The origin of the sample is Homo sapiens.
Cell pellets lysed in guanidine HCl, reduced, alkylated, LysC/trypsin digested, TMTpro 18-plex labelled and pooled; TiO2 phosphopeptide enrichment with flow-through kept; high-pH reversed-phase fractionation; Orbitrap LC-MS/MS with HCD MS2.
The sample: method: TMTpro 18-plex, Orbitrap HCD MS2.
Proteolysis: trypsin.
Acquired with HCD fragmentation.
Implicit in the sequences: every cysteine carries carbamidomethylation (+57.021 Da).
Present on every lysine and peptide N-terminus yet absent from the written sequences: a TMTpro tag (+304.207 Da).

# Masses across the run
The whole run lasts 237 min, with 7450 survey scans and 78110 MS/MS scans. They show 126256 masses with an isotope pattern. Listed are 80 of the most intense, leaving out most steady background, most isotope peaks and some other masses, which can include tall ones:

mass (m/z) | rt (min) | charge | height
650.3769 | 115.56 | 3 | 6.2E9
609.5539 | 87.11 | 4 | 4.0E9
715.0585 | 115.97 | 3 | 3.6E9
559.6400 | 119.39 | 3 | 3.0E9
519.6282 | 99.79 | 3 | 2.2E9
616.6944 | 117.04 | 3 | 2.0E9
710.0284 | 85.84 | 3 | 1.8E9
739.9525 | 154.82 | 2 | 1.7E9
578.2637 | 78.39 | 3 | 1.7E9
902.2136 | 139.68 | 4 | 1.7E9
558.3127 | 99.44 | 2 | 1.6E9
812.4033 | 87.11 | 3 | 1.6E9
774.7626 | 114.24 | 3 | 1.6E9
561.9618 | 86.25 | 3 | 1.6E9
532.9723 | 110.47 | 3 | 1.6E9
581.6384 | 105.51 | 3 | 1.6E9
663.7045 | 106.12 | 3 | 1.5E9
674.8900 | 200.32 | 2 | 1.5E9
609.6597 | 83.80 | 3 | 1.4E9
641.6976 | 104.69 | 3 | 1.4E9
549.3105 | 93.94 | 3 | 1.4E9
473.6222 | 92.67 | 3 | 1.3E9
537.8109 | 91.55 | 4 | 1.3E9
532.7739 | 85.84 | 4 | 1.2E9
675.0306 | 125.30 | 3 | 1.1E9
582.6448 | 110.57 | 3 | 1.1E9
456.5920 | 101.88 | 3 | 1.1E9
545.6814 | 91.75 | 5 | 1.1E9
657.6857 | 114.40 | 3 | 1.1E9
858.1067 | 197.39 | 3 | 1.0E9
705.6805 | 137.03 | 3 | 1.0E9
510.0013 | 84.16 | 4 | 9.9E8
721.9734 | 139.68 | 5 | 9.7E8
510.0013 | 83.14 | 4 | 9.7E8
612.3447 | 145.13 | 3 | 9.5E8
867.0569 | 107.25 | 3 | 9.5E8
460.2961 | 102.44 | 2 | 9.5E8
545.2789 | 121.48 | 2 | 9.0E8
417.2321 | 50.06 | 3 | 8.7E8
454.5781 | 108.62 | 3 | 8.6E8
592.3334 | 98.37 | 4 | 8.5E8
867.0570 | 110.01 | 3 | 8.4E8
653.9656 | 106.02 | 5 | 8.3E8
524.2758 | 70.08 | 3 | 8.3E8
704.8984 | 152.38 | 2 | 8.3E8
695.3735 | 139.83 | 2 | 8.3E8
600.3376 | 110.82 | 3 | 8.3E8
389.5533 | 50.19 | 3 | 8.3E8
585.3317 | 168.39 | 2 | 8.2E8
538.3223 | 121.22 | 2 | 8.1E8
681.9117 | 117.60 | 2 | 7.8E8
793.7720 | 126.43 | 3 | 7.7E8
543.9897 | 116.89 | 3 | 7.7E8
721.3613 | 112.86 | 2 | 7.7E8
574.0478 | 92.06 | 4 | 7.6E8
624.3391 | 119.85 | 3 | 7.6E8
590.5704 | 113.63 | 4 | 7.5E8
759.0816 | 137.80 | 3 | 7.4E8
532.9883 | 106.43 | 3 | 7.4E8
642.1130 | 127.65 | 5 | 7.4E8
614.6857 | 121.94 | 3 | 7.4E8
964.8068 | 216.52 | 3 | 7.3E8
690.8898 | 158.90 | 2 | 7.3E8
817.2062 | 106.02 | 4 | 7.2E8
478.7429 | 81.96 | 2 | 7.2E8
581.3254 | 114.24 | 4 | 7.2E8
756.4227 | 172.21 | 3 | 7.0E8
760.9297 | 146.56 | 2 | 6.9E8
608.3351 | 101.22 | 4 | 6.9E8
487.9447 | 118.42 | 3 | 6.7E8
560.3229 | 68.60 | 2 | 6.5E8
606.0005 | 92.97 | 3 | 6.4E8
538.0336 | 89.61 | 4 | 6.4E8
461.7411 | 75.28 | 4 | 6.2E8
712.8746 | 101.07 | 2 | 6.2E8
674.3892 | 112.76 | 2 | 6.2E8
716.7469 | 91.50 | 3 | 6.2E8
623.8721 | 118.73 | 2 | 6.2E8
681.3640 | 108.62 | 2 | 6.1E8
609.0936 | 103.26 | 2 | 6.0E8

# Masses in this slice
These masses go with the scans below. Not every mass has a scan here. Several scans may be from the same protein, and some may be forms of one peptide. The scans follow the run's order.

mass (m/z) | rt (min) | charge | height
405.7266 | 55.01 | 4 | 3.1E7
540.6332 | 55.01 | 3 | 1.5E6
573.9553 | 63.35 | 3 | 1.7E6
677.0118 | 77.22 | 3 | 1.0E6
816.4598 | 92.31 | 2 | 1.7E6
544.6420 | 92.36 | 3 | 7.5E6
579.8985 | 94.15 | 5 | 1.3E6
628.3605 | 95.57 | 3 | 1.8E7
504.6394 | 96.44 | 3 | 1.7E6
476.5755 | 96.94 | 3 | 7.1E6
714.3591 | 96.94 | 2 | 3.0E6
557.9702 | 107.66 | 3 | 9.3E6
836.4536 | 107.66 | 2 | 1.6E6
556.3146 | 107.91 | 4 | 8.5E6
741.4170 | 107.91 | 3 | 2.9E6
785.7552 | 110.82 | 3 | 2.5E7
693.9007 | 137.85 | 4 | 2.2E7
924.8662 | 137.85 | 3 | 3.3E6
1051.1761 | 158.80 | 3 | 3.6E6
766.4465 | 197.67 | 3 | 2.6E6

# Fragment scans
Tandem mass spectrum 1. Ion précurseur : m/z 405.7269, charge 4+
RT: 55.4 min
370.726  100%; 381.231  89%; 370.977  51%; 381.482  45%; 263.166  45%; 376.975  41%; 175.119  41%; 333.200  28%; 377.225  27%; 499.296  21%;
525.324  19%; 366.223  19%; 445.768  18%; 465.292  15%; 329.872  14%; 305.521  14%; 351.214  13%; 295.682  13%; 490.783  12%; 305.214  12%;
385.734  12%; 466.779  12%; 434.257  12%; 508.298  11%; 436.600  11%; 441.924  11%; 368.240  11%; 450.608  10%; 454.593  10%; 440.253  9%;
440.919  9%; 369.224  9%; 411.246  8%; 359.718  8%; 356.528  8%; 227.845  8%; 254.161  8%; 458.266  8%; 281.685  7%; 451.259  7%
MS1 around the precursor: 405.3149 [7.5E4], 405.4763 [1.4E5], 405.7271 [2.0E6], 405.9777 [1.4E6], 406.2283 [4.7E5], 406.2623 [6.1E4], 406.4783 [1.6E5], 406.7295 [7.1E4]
Best candidate: ERPART(ph)PPRR - 95%
Protein: Zinc finger CCCH domain-containing protein 18 (ZC3H18, Q86VM9)
Fragment ions:
- y1, 175.119
- int RP, 254.161
- y4(2+), 263.166
- b2(2+), 295.682
- whole tag, 305.214
- b5(3+), 305.521
- int PPR, 351.214
- b4-H2O(2+), 370.726
- precursor-H3PO4(4+), 381.231
- precursor-H3PO4(4+) M+1, 381.482
- y3-NH3, 411.246
- b1, 434.257
- y8-H3PO4(2+), 466.779
- b6-H3PO4(2+), 499.296
- y4-NH3, 508.298
- y4, 525.324

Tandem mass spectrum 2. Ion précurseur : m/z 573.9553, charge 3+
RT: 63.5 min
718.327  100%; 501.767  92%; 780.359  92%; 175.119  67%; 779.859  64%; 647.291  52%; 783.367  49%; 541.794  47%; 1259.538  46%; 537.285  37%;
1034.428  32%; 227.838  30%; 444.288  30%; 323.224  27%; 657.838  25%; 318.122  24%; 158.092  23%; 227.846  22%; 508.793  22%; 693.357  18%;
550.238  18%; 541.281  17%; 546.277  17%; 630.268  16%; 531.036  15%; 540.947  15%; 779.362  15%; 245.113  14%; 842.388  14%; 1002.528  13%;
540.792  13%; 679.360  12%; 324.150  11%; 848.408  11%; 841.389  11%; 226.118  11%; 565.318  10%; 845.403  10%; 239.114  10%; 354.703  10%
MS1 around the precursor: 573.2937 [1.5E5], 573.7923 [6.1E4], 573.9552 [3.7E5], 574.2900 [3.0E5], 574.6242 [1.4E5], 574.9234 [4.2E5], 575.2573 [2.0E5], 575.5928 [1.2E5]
Best candidate: RPQGGSDAPSGACR - 99%
Protein: Zinc finger protein 414 (ZNF414, Q96IQ9)
Fragment ions:
- y1-NH3, 158.092
- y1, 175.119
- int PQ, 226.118
- y2-NH3, 318.122
- y6(2+), 324.150
- b7(2+), 501.767
- b8(2+), 537.285
- y5, 550.238
- y13(2+), 630.268
- y6, 647.291
- b11(2+), 657.838
- b12(2+), 693.357
- y7, 718.327
- b7, 1002.528
- y11, 1034.428
- y13, 1259.538

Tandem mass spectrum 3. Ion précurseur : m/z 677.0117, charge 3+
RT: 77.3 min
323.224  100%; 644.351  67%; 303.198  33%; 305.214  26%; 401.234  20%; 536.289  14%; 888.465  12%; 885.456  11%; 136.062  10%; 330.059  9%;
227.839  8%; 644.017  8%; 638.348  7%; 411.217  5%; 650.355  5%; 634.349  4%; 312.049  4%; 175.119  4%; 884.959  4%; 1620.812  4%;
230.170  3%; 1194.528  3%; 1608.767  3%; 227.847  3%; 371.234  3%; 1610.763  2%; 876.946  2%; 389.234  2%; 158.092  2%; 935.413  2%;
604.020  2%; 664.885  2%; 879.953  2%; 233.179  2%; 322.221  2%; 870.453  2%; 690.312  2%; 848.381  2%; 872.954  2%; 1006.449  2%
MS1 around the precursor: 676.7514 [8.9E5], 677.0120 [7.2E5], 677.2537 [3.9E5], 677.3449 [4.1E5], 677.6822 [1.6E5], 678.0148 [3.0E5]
Best candidate: KTSASSASAS(ph)NSSR - 35%; or KTSASSASASNS(ph)SR - 30%; or KTSASSASASNSS(ph)R - 25%
The site of the modification is ambiguous.
Protein: Zinc finger CCCH domain-containing protein 18 (ZC3H18, Q86VM9)
Fragment ions, taking the likeliest candidate:
- y1-NH3, 158.092
- y1, 175.119
- whole tag, 305.214
- precursor-H3PO4(3+), 644.351
- b8(2+), 664.885
- y7-H3PO4, 690.312
- y9-H3PO4, 848.381
- y10-H3PO4, 935.413
- y11-H3PO4, 1006.449
- y13-H3PO4, 1194.528

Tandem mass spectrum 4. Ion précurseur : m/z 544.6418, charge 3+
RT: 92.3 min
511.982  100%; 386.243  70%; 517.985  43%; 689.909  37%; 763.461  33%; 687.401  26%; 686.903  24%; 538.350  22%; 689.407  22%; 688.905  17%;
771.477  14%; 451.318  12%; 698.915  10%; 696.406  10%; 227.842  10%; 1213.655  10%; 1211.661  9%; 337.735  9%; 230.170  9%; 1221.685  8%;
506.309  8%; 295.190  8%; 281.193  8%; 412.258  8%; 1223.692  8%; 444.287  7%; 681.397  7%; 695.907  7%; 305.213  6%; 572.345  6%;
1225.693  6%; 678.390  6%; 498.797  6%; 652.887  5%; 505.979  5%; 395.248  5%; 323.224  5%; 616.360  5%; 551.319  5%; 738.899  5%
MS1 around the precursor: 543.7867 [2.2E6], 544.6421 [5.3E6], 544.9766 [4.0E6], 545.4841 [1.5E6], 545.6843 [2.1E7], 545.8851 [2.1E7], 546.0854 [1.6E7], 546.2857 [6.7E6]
Best candidate: RQLS(ph)PQSK - 99%
Protein: Zinc finger CCCH domain-containing protein 18 (ZC3H18, Q86VM9)
Fragment ions:
- b2(2+), 295.190
- whole tag, 305.213
- b4-H3PO4(2+), 386.243
- y1, 451.318
- b6-H3PO4(2+), 498.797
- precursor-H3PO4(3+), 511.982
- y2, 538.350
- b2-NH3, 572.345
- y4, 763.461
- b4-H3PO4, 771.477

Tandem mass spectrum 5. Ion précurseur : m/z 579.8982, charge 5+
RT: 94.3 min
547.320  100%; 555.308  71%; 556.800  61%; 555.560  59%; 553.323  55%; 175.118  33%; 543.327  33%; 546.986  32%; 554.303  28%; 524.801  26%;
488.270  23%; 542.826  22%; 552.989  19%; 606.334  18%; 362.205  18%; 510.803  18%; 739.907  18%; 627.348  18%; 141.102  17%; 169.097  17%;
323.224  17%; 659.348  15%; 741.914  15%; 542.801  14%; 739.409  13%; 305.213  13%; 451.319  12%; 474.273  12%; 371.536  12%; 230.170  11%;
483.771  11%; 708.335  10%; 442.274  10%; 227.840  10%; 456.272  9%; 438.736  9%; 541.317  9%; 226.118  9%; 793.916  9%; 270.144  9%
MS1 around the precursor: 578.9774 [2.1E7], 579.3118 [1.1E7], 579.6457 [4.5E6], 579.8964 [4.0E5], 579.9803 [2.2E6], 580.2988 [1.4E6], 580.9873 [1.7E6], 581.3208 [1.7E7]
Best candidate: RGPGM(ox)GVHVPATPQGS(ph)PM(ox)KDR - 90%
Protein: Tubulin-specific chaperone cofactor E-like protein (TBCEL, Q5QJ74)
Fragment ions:
- y1, 175.118
- int PAT, 270.144
- whole tag, 305.213
- b8(3+), 371.536
- b6(2+), 438.736
- y5(2+), 483.771
- b7(2+), 488.270
- b8(2+), 556.800
- b9(2+), 606.334
- y9-H3PO4(2+), 659.348
- y9(2+), 708.335
- y12-H3PO4(2+), 793.916

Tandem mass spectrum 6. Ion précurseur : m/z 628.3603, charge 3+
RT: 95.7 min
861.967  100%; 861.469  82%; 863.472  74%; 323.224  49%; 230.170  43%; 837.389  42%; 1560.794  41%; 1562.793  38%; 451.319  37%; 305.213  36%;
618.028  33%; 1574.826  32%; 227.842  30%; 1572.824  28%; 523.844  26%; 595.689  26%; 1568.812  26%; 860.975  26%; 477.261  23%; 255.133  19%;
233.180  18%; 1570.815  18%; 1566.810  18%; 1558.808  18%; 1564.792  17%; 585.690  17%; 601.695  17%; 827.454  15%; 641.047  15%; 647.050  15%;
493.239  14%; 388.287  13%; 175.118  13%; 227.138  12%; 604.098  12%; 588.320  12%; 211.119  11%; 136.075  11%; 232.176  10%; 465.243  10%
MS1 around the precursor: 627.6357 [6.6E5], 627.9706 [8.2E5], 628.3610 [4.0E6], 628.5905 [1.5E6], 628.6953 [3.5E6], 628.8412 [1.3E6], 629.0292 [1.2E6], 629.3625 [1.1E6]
Best candidate: GDTSGDYKK - 90%
Protein: Annexin A5 (ANXA5, P08758)
Fragment ions:
- Imm-Y, 136.075
- whole tag, 305.213
- y1, 451.319
- b2, 477.261
- y3(2+), 523.844
- b6, 837.389

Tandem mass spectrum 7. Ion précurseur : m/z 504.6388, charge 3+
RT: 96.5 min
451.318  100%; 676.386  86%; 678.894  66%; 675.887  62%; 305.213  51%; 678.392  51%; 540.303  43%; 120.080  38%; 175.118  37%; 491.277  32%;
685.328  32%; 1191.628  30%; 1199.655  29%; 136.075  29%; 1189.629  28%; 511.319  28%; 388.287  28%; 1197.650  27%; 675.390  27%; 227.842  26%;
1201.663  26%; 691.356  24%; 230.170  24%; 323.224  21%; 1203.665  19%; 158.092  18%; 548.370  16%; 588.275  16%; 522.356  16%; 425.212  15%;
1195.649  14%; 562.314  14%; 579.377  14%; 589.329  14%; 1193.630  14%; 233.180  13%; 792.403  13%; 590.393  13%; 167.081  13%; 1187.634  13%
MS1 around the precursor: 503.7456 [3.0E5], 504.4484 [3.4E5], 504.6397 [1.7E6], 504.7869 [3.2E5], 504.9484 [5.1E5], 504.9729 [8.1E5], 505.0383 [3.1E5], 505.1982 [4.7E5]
Best candidate: ADAETLRK - 80%
Protein: Annexin A5 (ANXA5, P08758), if the peptide is right
Fragment ions:
- whole tag, 305.213
- y1, 451.318
- b2, 491.277
- y6(2+), 511.319
- b3, 562.314
- y2-NH3, 590.393
- b4, 691.356
- b5, 792.403

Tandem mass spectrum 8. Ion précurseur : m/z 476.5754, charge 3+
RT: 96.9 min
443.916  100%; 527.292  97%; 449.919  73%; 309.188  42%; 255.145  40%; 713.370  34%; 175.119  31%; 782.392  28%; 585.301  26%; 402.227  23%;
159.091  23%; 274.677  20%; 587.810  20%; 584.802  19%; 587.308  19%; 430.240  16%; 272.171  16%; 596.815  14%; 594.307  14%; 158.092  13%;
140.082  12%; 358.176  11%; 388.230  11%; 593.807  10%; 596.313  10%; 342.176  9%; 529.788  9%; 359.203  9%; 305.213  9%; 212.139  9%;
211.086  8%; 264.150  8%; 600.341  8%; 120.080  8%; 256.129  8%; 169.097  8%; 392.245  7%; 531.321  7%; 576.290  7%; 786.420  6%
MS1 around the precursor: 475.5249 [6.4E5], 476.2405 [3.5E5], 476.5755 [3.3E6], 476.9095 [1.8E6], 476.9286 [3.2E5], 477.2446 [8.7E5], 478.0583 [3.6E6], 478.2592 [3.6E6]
Best candidate: SRS(ph)WPASPR - 99%
Protein: Prostate tumor-overexpressed gene 1 protein (PTOV1, Q86YD1)
Fragment ions:
- y1-NH3, 158.092
- Imm-W, 159.091
- int PA, 169.097
- y1, 175.119
- y2-NH3, 255.145
- int PAS, 256.129
- y5(2+), 264.150
- y2, 272.171
- b2(2+), 274.677
- whole tag, 305.213
- b3-H3PO4(2+), 309.188
- y3-NH3, 342.176
- b3(2+), 358.176
- y3, 359.203
- b1, 392.245
- b4-H3PO4(2+), 402.227
- y4, 430.240
- precursor-H3PO4(3+), 443.916
- y5, 527.292
- b7-H3PO4(2+), 529.788
- b2-NH3, 531.321
- y6, 713.370
- y7-H3PO4, 782.392

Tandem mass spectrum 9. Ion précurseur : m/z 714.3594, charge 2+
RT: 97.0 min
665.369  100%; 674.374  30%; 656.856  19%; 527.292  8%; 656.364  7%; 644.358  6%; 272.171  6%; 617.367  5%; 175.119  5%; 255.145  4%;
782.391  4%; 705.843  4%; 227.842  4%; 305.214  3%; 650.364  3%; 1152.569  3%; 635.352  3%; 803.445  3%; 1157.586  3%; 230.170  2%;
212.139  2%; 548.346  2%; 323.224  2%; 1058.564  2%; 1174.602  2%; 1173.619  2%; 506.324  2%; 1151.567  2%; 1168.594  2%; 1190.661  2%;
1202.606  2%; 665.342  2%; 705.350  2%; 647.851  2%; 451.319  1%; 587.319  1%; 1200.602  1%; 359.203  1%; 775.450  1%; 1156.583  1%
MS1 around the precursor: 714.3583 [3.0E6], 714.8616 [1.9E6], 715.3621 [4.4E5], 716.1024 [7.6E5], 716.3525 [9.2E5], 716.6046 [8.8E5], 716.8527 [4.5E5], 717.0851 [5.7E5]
The same neutral mass as scan 8, in a different charge state and at about the same time. Recurring here: scan 8's y1, y2, y3 and y5.
Best candidate: SRS(ph)WPASPR - 98%
Protein: Prostate tumor-overexpressed gene 1 protein (PTOV1, Q86YD1)
Fragment ions:
- y1, 175.119
- y2-NH3, 255.145
- y2, 272.171
- whole tag, 305.214
- y3, 359.203
- y5, 527.292
- b2, 548.346
- b3-H3PO4, 617.367
- precursor-H3PO4(2+), 665.369
- precursor-H2O(2+), 705.350
- precursor-NH3(2+), 705.843
- y7-H3PO4, 782.391
- b4-H3PO4, 803.445
- b7-H3PO4, 1058.564

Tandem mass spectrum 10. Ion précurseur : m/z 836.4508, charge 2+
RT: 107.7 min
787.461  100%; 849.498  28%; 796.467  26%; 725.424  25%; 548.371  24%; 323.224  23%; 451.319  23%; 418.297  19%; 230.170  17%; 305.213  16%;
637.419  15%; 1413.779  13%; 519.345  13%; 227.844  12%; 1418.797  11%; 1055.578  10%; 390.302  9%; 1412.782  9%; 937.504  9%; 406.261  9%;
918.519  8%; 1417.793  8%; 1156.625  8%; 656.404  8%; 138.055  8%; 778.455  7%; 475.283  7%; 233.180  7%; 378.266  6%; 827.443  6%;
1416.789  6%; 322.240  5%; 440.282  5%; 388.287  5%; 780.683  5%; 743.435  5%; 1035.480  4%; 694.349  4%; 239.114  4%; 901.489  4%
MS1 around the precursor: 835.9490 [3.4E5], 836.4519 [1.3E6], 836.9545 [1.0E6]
Best candidate: ITHS(ph)PDSVK - 99%
Protein: Probable JmjC domain-containing histone demethylation protein 2C (JMJD1C, Q15652)
Fragment ions:
- int TH, 239.114
- whole tag, 305.213
- a1, 390.302
- b1, 418.297
- y1, 451.319
- b2, 519.345
- y3, 637.419
- b3, 656.404
- b4-H3PO4, 725.424
- precursor-H3PO4(2+), 787.461
- precursor-H2O(2+), 827.443
- y5, 849.498
- y6-H3PO4, 918.519
- b6-H3PO4, 937.504
- b6, 1035.480
- y7-H3PO4, 1055.578
- y8-H3PO4, 1156.625

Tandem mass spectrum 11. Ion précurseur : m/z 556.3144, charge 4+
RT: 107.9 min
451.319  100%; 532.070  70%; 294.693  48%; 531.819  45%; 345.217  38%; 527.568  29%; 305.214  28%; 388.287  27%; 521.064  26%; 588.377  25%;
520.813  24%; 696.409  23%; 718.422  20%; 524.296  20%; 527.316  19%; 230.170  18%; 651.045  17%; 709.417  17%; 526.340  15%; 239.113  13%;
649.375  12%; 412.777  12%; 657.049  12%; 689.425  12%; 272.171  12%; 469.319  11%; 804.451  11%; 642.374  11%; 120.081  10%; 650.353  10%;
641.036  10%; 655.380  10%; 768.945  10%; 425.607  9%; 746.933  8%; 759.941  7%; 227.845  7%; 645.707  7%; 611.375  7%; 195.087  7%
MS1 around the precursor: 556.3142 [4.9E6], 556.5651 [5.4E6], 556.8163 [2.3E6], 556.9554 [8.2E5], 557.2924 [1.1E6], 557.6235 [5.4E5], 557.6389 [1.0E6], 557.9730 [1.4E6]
Best candidate: SKLNTS(ph)VDTHK - 65%; or SKLNT(ph)SVDTHK - 35%
The site of the modification is ambiguous.
Protein: Probable JmjC domain-containing histone demethylation protein 2C (JMJD1C, Q15652)
Fragment ions, taking the likeliest candidate:
- int TH, 239.113
- y2(2+), 294.693
- whole tag, 305.214
- y3(2+), 345.217
- b2(2+), 412.777
- y1, 451.319
- b3(2+), 469.319
- b4(2+), 526.340
- precursor-H3PO4(4+), 531.819
- precursor-H3PO4(4+) M+1, 532.070
- y2, 588.377
- b6-H3PO4(2+), 611.375
- y3, 689.425
- b8-H3PO4(2+), 718.422
- b9-H3PO4(2+), 768.945
- y4, 804.451

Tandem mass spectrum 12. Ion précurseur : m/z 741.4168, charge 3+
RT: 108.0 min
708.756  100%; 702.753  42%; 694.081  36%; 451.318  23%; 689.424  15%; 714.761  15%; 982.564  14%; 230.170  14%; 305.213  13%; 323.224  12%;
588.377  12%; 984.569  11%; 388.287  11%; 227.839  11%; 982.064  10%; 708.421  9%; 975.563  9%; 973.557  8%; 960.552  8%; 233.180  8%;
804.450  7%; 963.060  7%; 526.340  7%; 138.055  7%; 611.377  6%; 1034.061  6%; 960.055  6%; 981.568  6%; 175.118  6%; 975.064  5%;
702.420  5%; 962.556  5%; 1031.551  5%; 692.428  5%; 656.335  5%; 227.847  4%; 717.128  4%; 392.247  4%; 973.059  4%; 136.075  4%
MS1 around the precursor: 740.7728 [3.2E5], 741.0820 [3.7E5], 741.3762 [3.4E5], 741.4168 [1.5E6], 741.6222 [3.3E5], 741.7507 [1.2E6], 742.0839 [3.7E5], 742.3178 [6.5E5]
Best candidate: SKLNTS(ph)VDTHK - 70%; or SKLNT(ph)SVDTHK - 25%
The site of the modification is ambiguous.
Protein: Probable JmjC domain-containing histone demethylation protein 2C (JMJD1C, Q15652)
Fragment ions, taking the likeliest candidate:
- whole tag, 305.213
- b1, 392.247
- y1, 451.318
- b4(2+), 526.340
- y2, 588.377
- b6-H3PO4(2+), 611.377
- y3, 689.424
- precursor-H3PO4(3+), 708.756
- y4, 804.450

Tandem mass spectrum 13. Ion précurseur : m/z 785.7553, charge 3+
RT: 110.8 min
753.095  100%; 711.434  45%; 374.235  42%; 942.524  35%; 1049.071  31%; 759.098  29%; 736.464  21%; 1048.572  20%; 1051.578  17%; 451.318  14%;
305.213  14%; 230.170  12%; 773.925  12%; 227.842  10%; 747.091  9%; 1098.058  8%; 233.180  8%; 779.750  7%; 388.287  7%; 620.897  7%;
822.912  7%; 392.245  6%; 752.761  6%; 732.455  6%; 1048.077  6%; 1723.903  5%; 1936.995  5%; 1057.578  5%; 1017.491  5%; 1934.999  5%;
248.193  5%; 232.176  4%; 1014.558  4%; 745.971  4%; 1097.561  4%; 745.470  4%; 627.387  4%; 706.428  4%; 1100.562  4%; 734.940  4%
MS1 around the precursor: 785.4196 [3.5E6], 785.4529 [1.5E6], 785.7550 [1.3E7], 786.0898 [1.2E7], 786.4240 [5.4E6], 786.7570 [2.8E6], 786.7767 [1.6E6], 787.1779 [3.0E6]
Best candidate: S(ph)PSSGSGGGGPKPYK - 80%
Protein: Zinc finger protein 777 (ZNF777, Q9ULD5), if the peptide is right
Fragment ions:
- whole tag, 305.213
- y1, 451.318
- y5(2+), 620.897
- y8(2+), 706.428
- y3, 711.434
- y9(2+), 734.940
- precursor-H3PO4(3+), 753.095
- b12-H3PO4(2+), 773.925
- precursor-H2O(3+), 779.750
- b12(2+), 822.912
- y14(2+), 942.524
- b10-H3PO4, 1017.491

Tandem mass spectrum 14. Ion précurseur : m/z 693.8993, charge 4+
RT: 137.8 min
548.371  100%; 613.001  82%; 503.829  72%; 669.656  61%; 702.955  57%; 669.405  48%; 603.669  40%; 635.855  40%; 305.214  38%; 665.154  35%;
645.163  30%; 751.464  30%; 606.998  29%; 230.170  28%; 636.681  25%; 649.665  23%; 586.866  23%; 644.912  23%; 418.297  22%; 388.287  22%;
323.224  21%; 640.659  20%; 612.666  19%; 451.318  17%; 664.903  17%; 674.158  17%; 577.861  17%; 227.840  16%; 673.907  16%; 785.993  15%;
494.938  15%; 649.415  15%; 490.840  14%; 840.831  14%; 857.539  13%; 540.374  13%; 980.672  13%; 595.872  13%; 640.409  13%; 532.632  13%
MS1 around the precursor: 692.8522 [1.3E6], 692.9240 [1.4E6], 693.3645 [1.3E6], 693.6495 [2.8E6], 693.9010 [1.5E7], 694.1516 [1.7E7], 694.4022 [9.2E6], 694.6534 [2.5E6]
Best candidate: IKSS(ph)PS(ph)PEVVKPK - 90%; or IKS(ph)SPS(ph)PEVVKPK - 10%
The site of the modification is ambiguous.
Protein: Probable JmjC domain-containing histone demethylation protein 2C (JMJD1C, Q15652)
Fragment ions, taking the likeliest candidate:
- whole tag, 305.214
- b1, 418.297
- y1, 451.318
- y3(2+), 490.840
- b4-H3PO4(2+), 503.829
- y4(2+), 540.374
- y2, 548.371
- b6-H3PO4(2+), 635.855
- precursor-H3PO4(4+), 669.405
- precursor-H3PO4(4+) M+1, 669.656
- y7(2+), 702.955
- y9-H3PO4(2+), 785.993
- int PEVVK, 857.539
- y3, 980.672

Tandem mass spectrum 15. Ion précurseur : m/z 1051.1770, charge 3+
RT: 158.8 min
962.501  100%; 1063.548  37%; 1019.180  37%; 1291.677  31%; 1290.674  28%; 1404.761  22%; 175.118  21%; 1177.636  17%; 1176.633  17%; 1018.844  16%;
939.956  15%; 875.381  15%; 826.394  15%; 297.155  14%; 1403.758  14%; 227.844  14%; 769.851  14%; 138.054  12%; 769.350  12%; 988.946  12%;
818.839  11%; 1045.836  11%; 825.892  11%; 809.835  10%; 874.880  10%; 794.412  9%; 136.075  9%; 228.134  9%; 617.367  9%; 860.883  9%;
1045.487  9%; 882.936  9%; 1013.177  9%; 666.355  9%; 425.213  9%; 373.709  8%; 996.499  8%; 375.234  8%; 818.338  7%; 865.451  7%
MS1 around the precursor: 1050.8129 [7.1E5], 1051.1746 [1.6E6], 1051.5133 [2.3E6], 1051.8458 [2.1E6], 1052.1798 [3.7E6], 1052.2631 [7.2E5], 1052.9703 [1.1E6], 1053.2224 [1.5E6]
Best candidate: RSS(ph)EASQCSGGSGLLNLTPAQQYSLR - 50%; or RS(ph)SEASQCSGGSGLLNLTPAQQYSLR - 40%
The site of the modification is ambiguous.
Protein: Zinc finger protein GLI2 (GLI2, P10070)
Fragment ions, taking the likeliest candidate:
- Imm-Y, 136.075
- y1, 175.118
- int LN, 228.134
- int PAQ, 297.155
- b4-H3PO4(2+), 373.709
- y3, 375.234
- int PAQQ, 425.213
- b3-H3PO4, 617.367
- y5, 666.355
- b13-H3PO4(2+), 769.350
- b13-H3PO4(2+) M+1, 769.851
- y6, 794.412
- b13(2+), 818.338
- b13(2+) M+1, 818.839
- b14-H3PO4(2+), 825.892
- b14-H3PO4(2+) M+1, 826.394
- y7, 865.451
- b14(2+), 874.880
- b14(2+) M+1, 875.381
- y8, 962.501
- y9, 1063.548
- y10, 1176.633
- y10 M+1, 1177.636
- y11, 1290.674
- y11 M+1, 1291.677
- y12, 1403.758
- y12 M+1, 1404.761

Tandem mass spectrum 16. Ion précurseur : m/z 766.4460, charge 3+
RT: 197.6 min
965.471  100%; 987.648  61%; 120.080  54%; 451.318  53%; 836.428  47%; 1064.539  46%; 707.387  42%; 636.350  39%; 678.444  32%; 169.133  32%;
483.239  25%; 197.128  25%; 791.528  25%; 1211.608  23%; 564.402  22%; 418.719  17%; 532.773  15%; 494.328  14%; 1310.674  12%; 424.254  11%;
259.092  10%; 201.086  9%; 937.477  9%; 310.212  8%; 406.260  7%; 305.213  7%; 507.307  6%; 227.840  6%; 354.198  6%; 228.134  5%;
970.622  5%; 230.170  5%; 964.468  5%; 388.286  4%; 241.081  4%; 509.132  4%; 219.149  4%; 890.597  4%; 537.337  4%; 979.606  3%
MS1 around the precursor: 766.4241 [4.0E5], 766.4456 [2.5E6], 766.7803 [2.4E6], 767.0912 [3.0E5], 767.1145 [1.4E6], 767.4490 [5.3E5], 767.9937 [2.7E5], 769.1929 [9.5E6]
Best candidate: TTEAEEVFVPVLNIK - 99%
Protein: Exopolyphosphatase PRUNE1 (PRUNE1, Q86TP1)
Fragment ions:
- Imm-F, 120.080
- int VP-CO, 169.133
- int VP, 197.128
- int EA, 201.086
- int LN, 228.134
- int EE-H2O, 241.081
- int EE, 259.092
- whole tag, 305.213
- int PVL, 310.212
- b1, 406.260
- int PVLN, 424.254
- y1, 451.318
- y6(2+), 494.328
- b2, 507.307
- int PVLNI, 537.337
- y2, 564.402
- b3, 636.350
- y3, 678.444
- b4, 707.387
- y4, 791.528
- b5, 836.428
- y5, 890.597
- a6, 937.477
- b6, 965.471
- y6-NH3, 970.622
- y6, 987.648
- b7, 1064.539
- b8, 1211.608
- b9, 1310.674

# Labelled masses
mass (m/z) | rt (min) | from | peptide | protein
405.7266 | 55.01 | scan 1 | ERPART(ph)PPRR | ZC3H18
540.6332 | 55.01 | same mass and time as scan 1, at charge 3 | ERPART(ph)PPRR | ZC3H18
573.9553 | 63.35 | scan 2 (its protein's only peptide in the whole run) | RPQGGSDAPSGACR | ZNF414 (rests on one peptide)
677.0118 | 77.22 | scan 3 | KTSASSASAS(ph)NSSR (site uncertain) | ZC3H18
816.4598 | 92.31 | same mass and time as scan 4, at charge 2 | RQLS(ph)PQSK | ZC3H18
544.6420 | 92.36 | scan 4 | RQLS(ph)PQSK | ZC3H18
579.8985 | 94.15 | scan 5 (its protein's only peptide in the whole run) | RGPGM(ox)GVHVPATPQGS(ph)PM(ox)KDR | TBCEL (rests on one peptide)
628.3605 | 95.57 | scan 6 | GDTSGDYKK | ANXA5
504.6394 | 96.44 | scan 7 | ADAETLRK (uncertain) | ANXA5, if the peptide is right
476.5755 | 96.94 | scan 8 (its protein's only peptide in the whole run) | SRS(ph)WPASPR | PTOV1 (rests on one peptide)
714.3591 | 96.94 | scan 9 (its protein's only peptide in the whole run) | SRS(ph)WPASPR | PTOV1 (rests on one peptide)
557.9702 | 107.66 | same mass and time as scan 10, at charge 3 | ITHS(ph)PDSVK | JMJD1C
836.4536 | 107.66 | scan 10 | ITHS(ph)PDSVK | JMJD1C
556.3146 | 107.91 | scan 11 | SKLNTS(ph)VDTHK (site uncertain) | JMJD1C
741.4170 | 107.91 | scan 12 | SKLNTS(ph)VDTHK (site uncertain) | JMJD1C
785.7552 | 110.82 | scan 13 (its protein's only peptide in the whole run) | S(ph)PSSGSGGGGPKPYK (uncertain) | ZNF777, if the peptide is right (rests on one peptide)
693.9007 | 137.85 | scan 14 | IKSS(ph)PS(ph)PEVVKPK (site uncertain) | JMJD1C
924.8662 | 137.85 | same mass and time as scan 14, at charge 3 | IKSS(ph)PS(ph)PEVVKPK (site uncertain) | JMJD1C
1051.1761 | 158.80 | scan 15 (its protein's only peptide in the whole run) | RSS(ph)EASQCSGGSGLLNLTPAQQYSLR (site uncertain) | GLI2 (rests on one peptide)
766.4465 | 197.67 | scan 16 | TTEAEEVFVPVLNIK | PRUNE1

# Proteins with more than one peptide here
- Scans 1, 3 and 4: 3 peptides of Zinc finger CCCH domain-containing protein 18 (ZC3H18, Q86VM9). These scans cover residues 543-556, 672-681 and 890-897 of its 953 residues.
- Scans 10, 11, 12 and 14: 3 peptides of Probable JmjC domain-containing histone demethylation protein 2C (JMJD1C, Q15652). These scans cover residues 625-657 of its 2540 residues.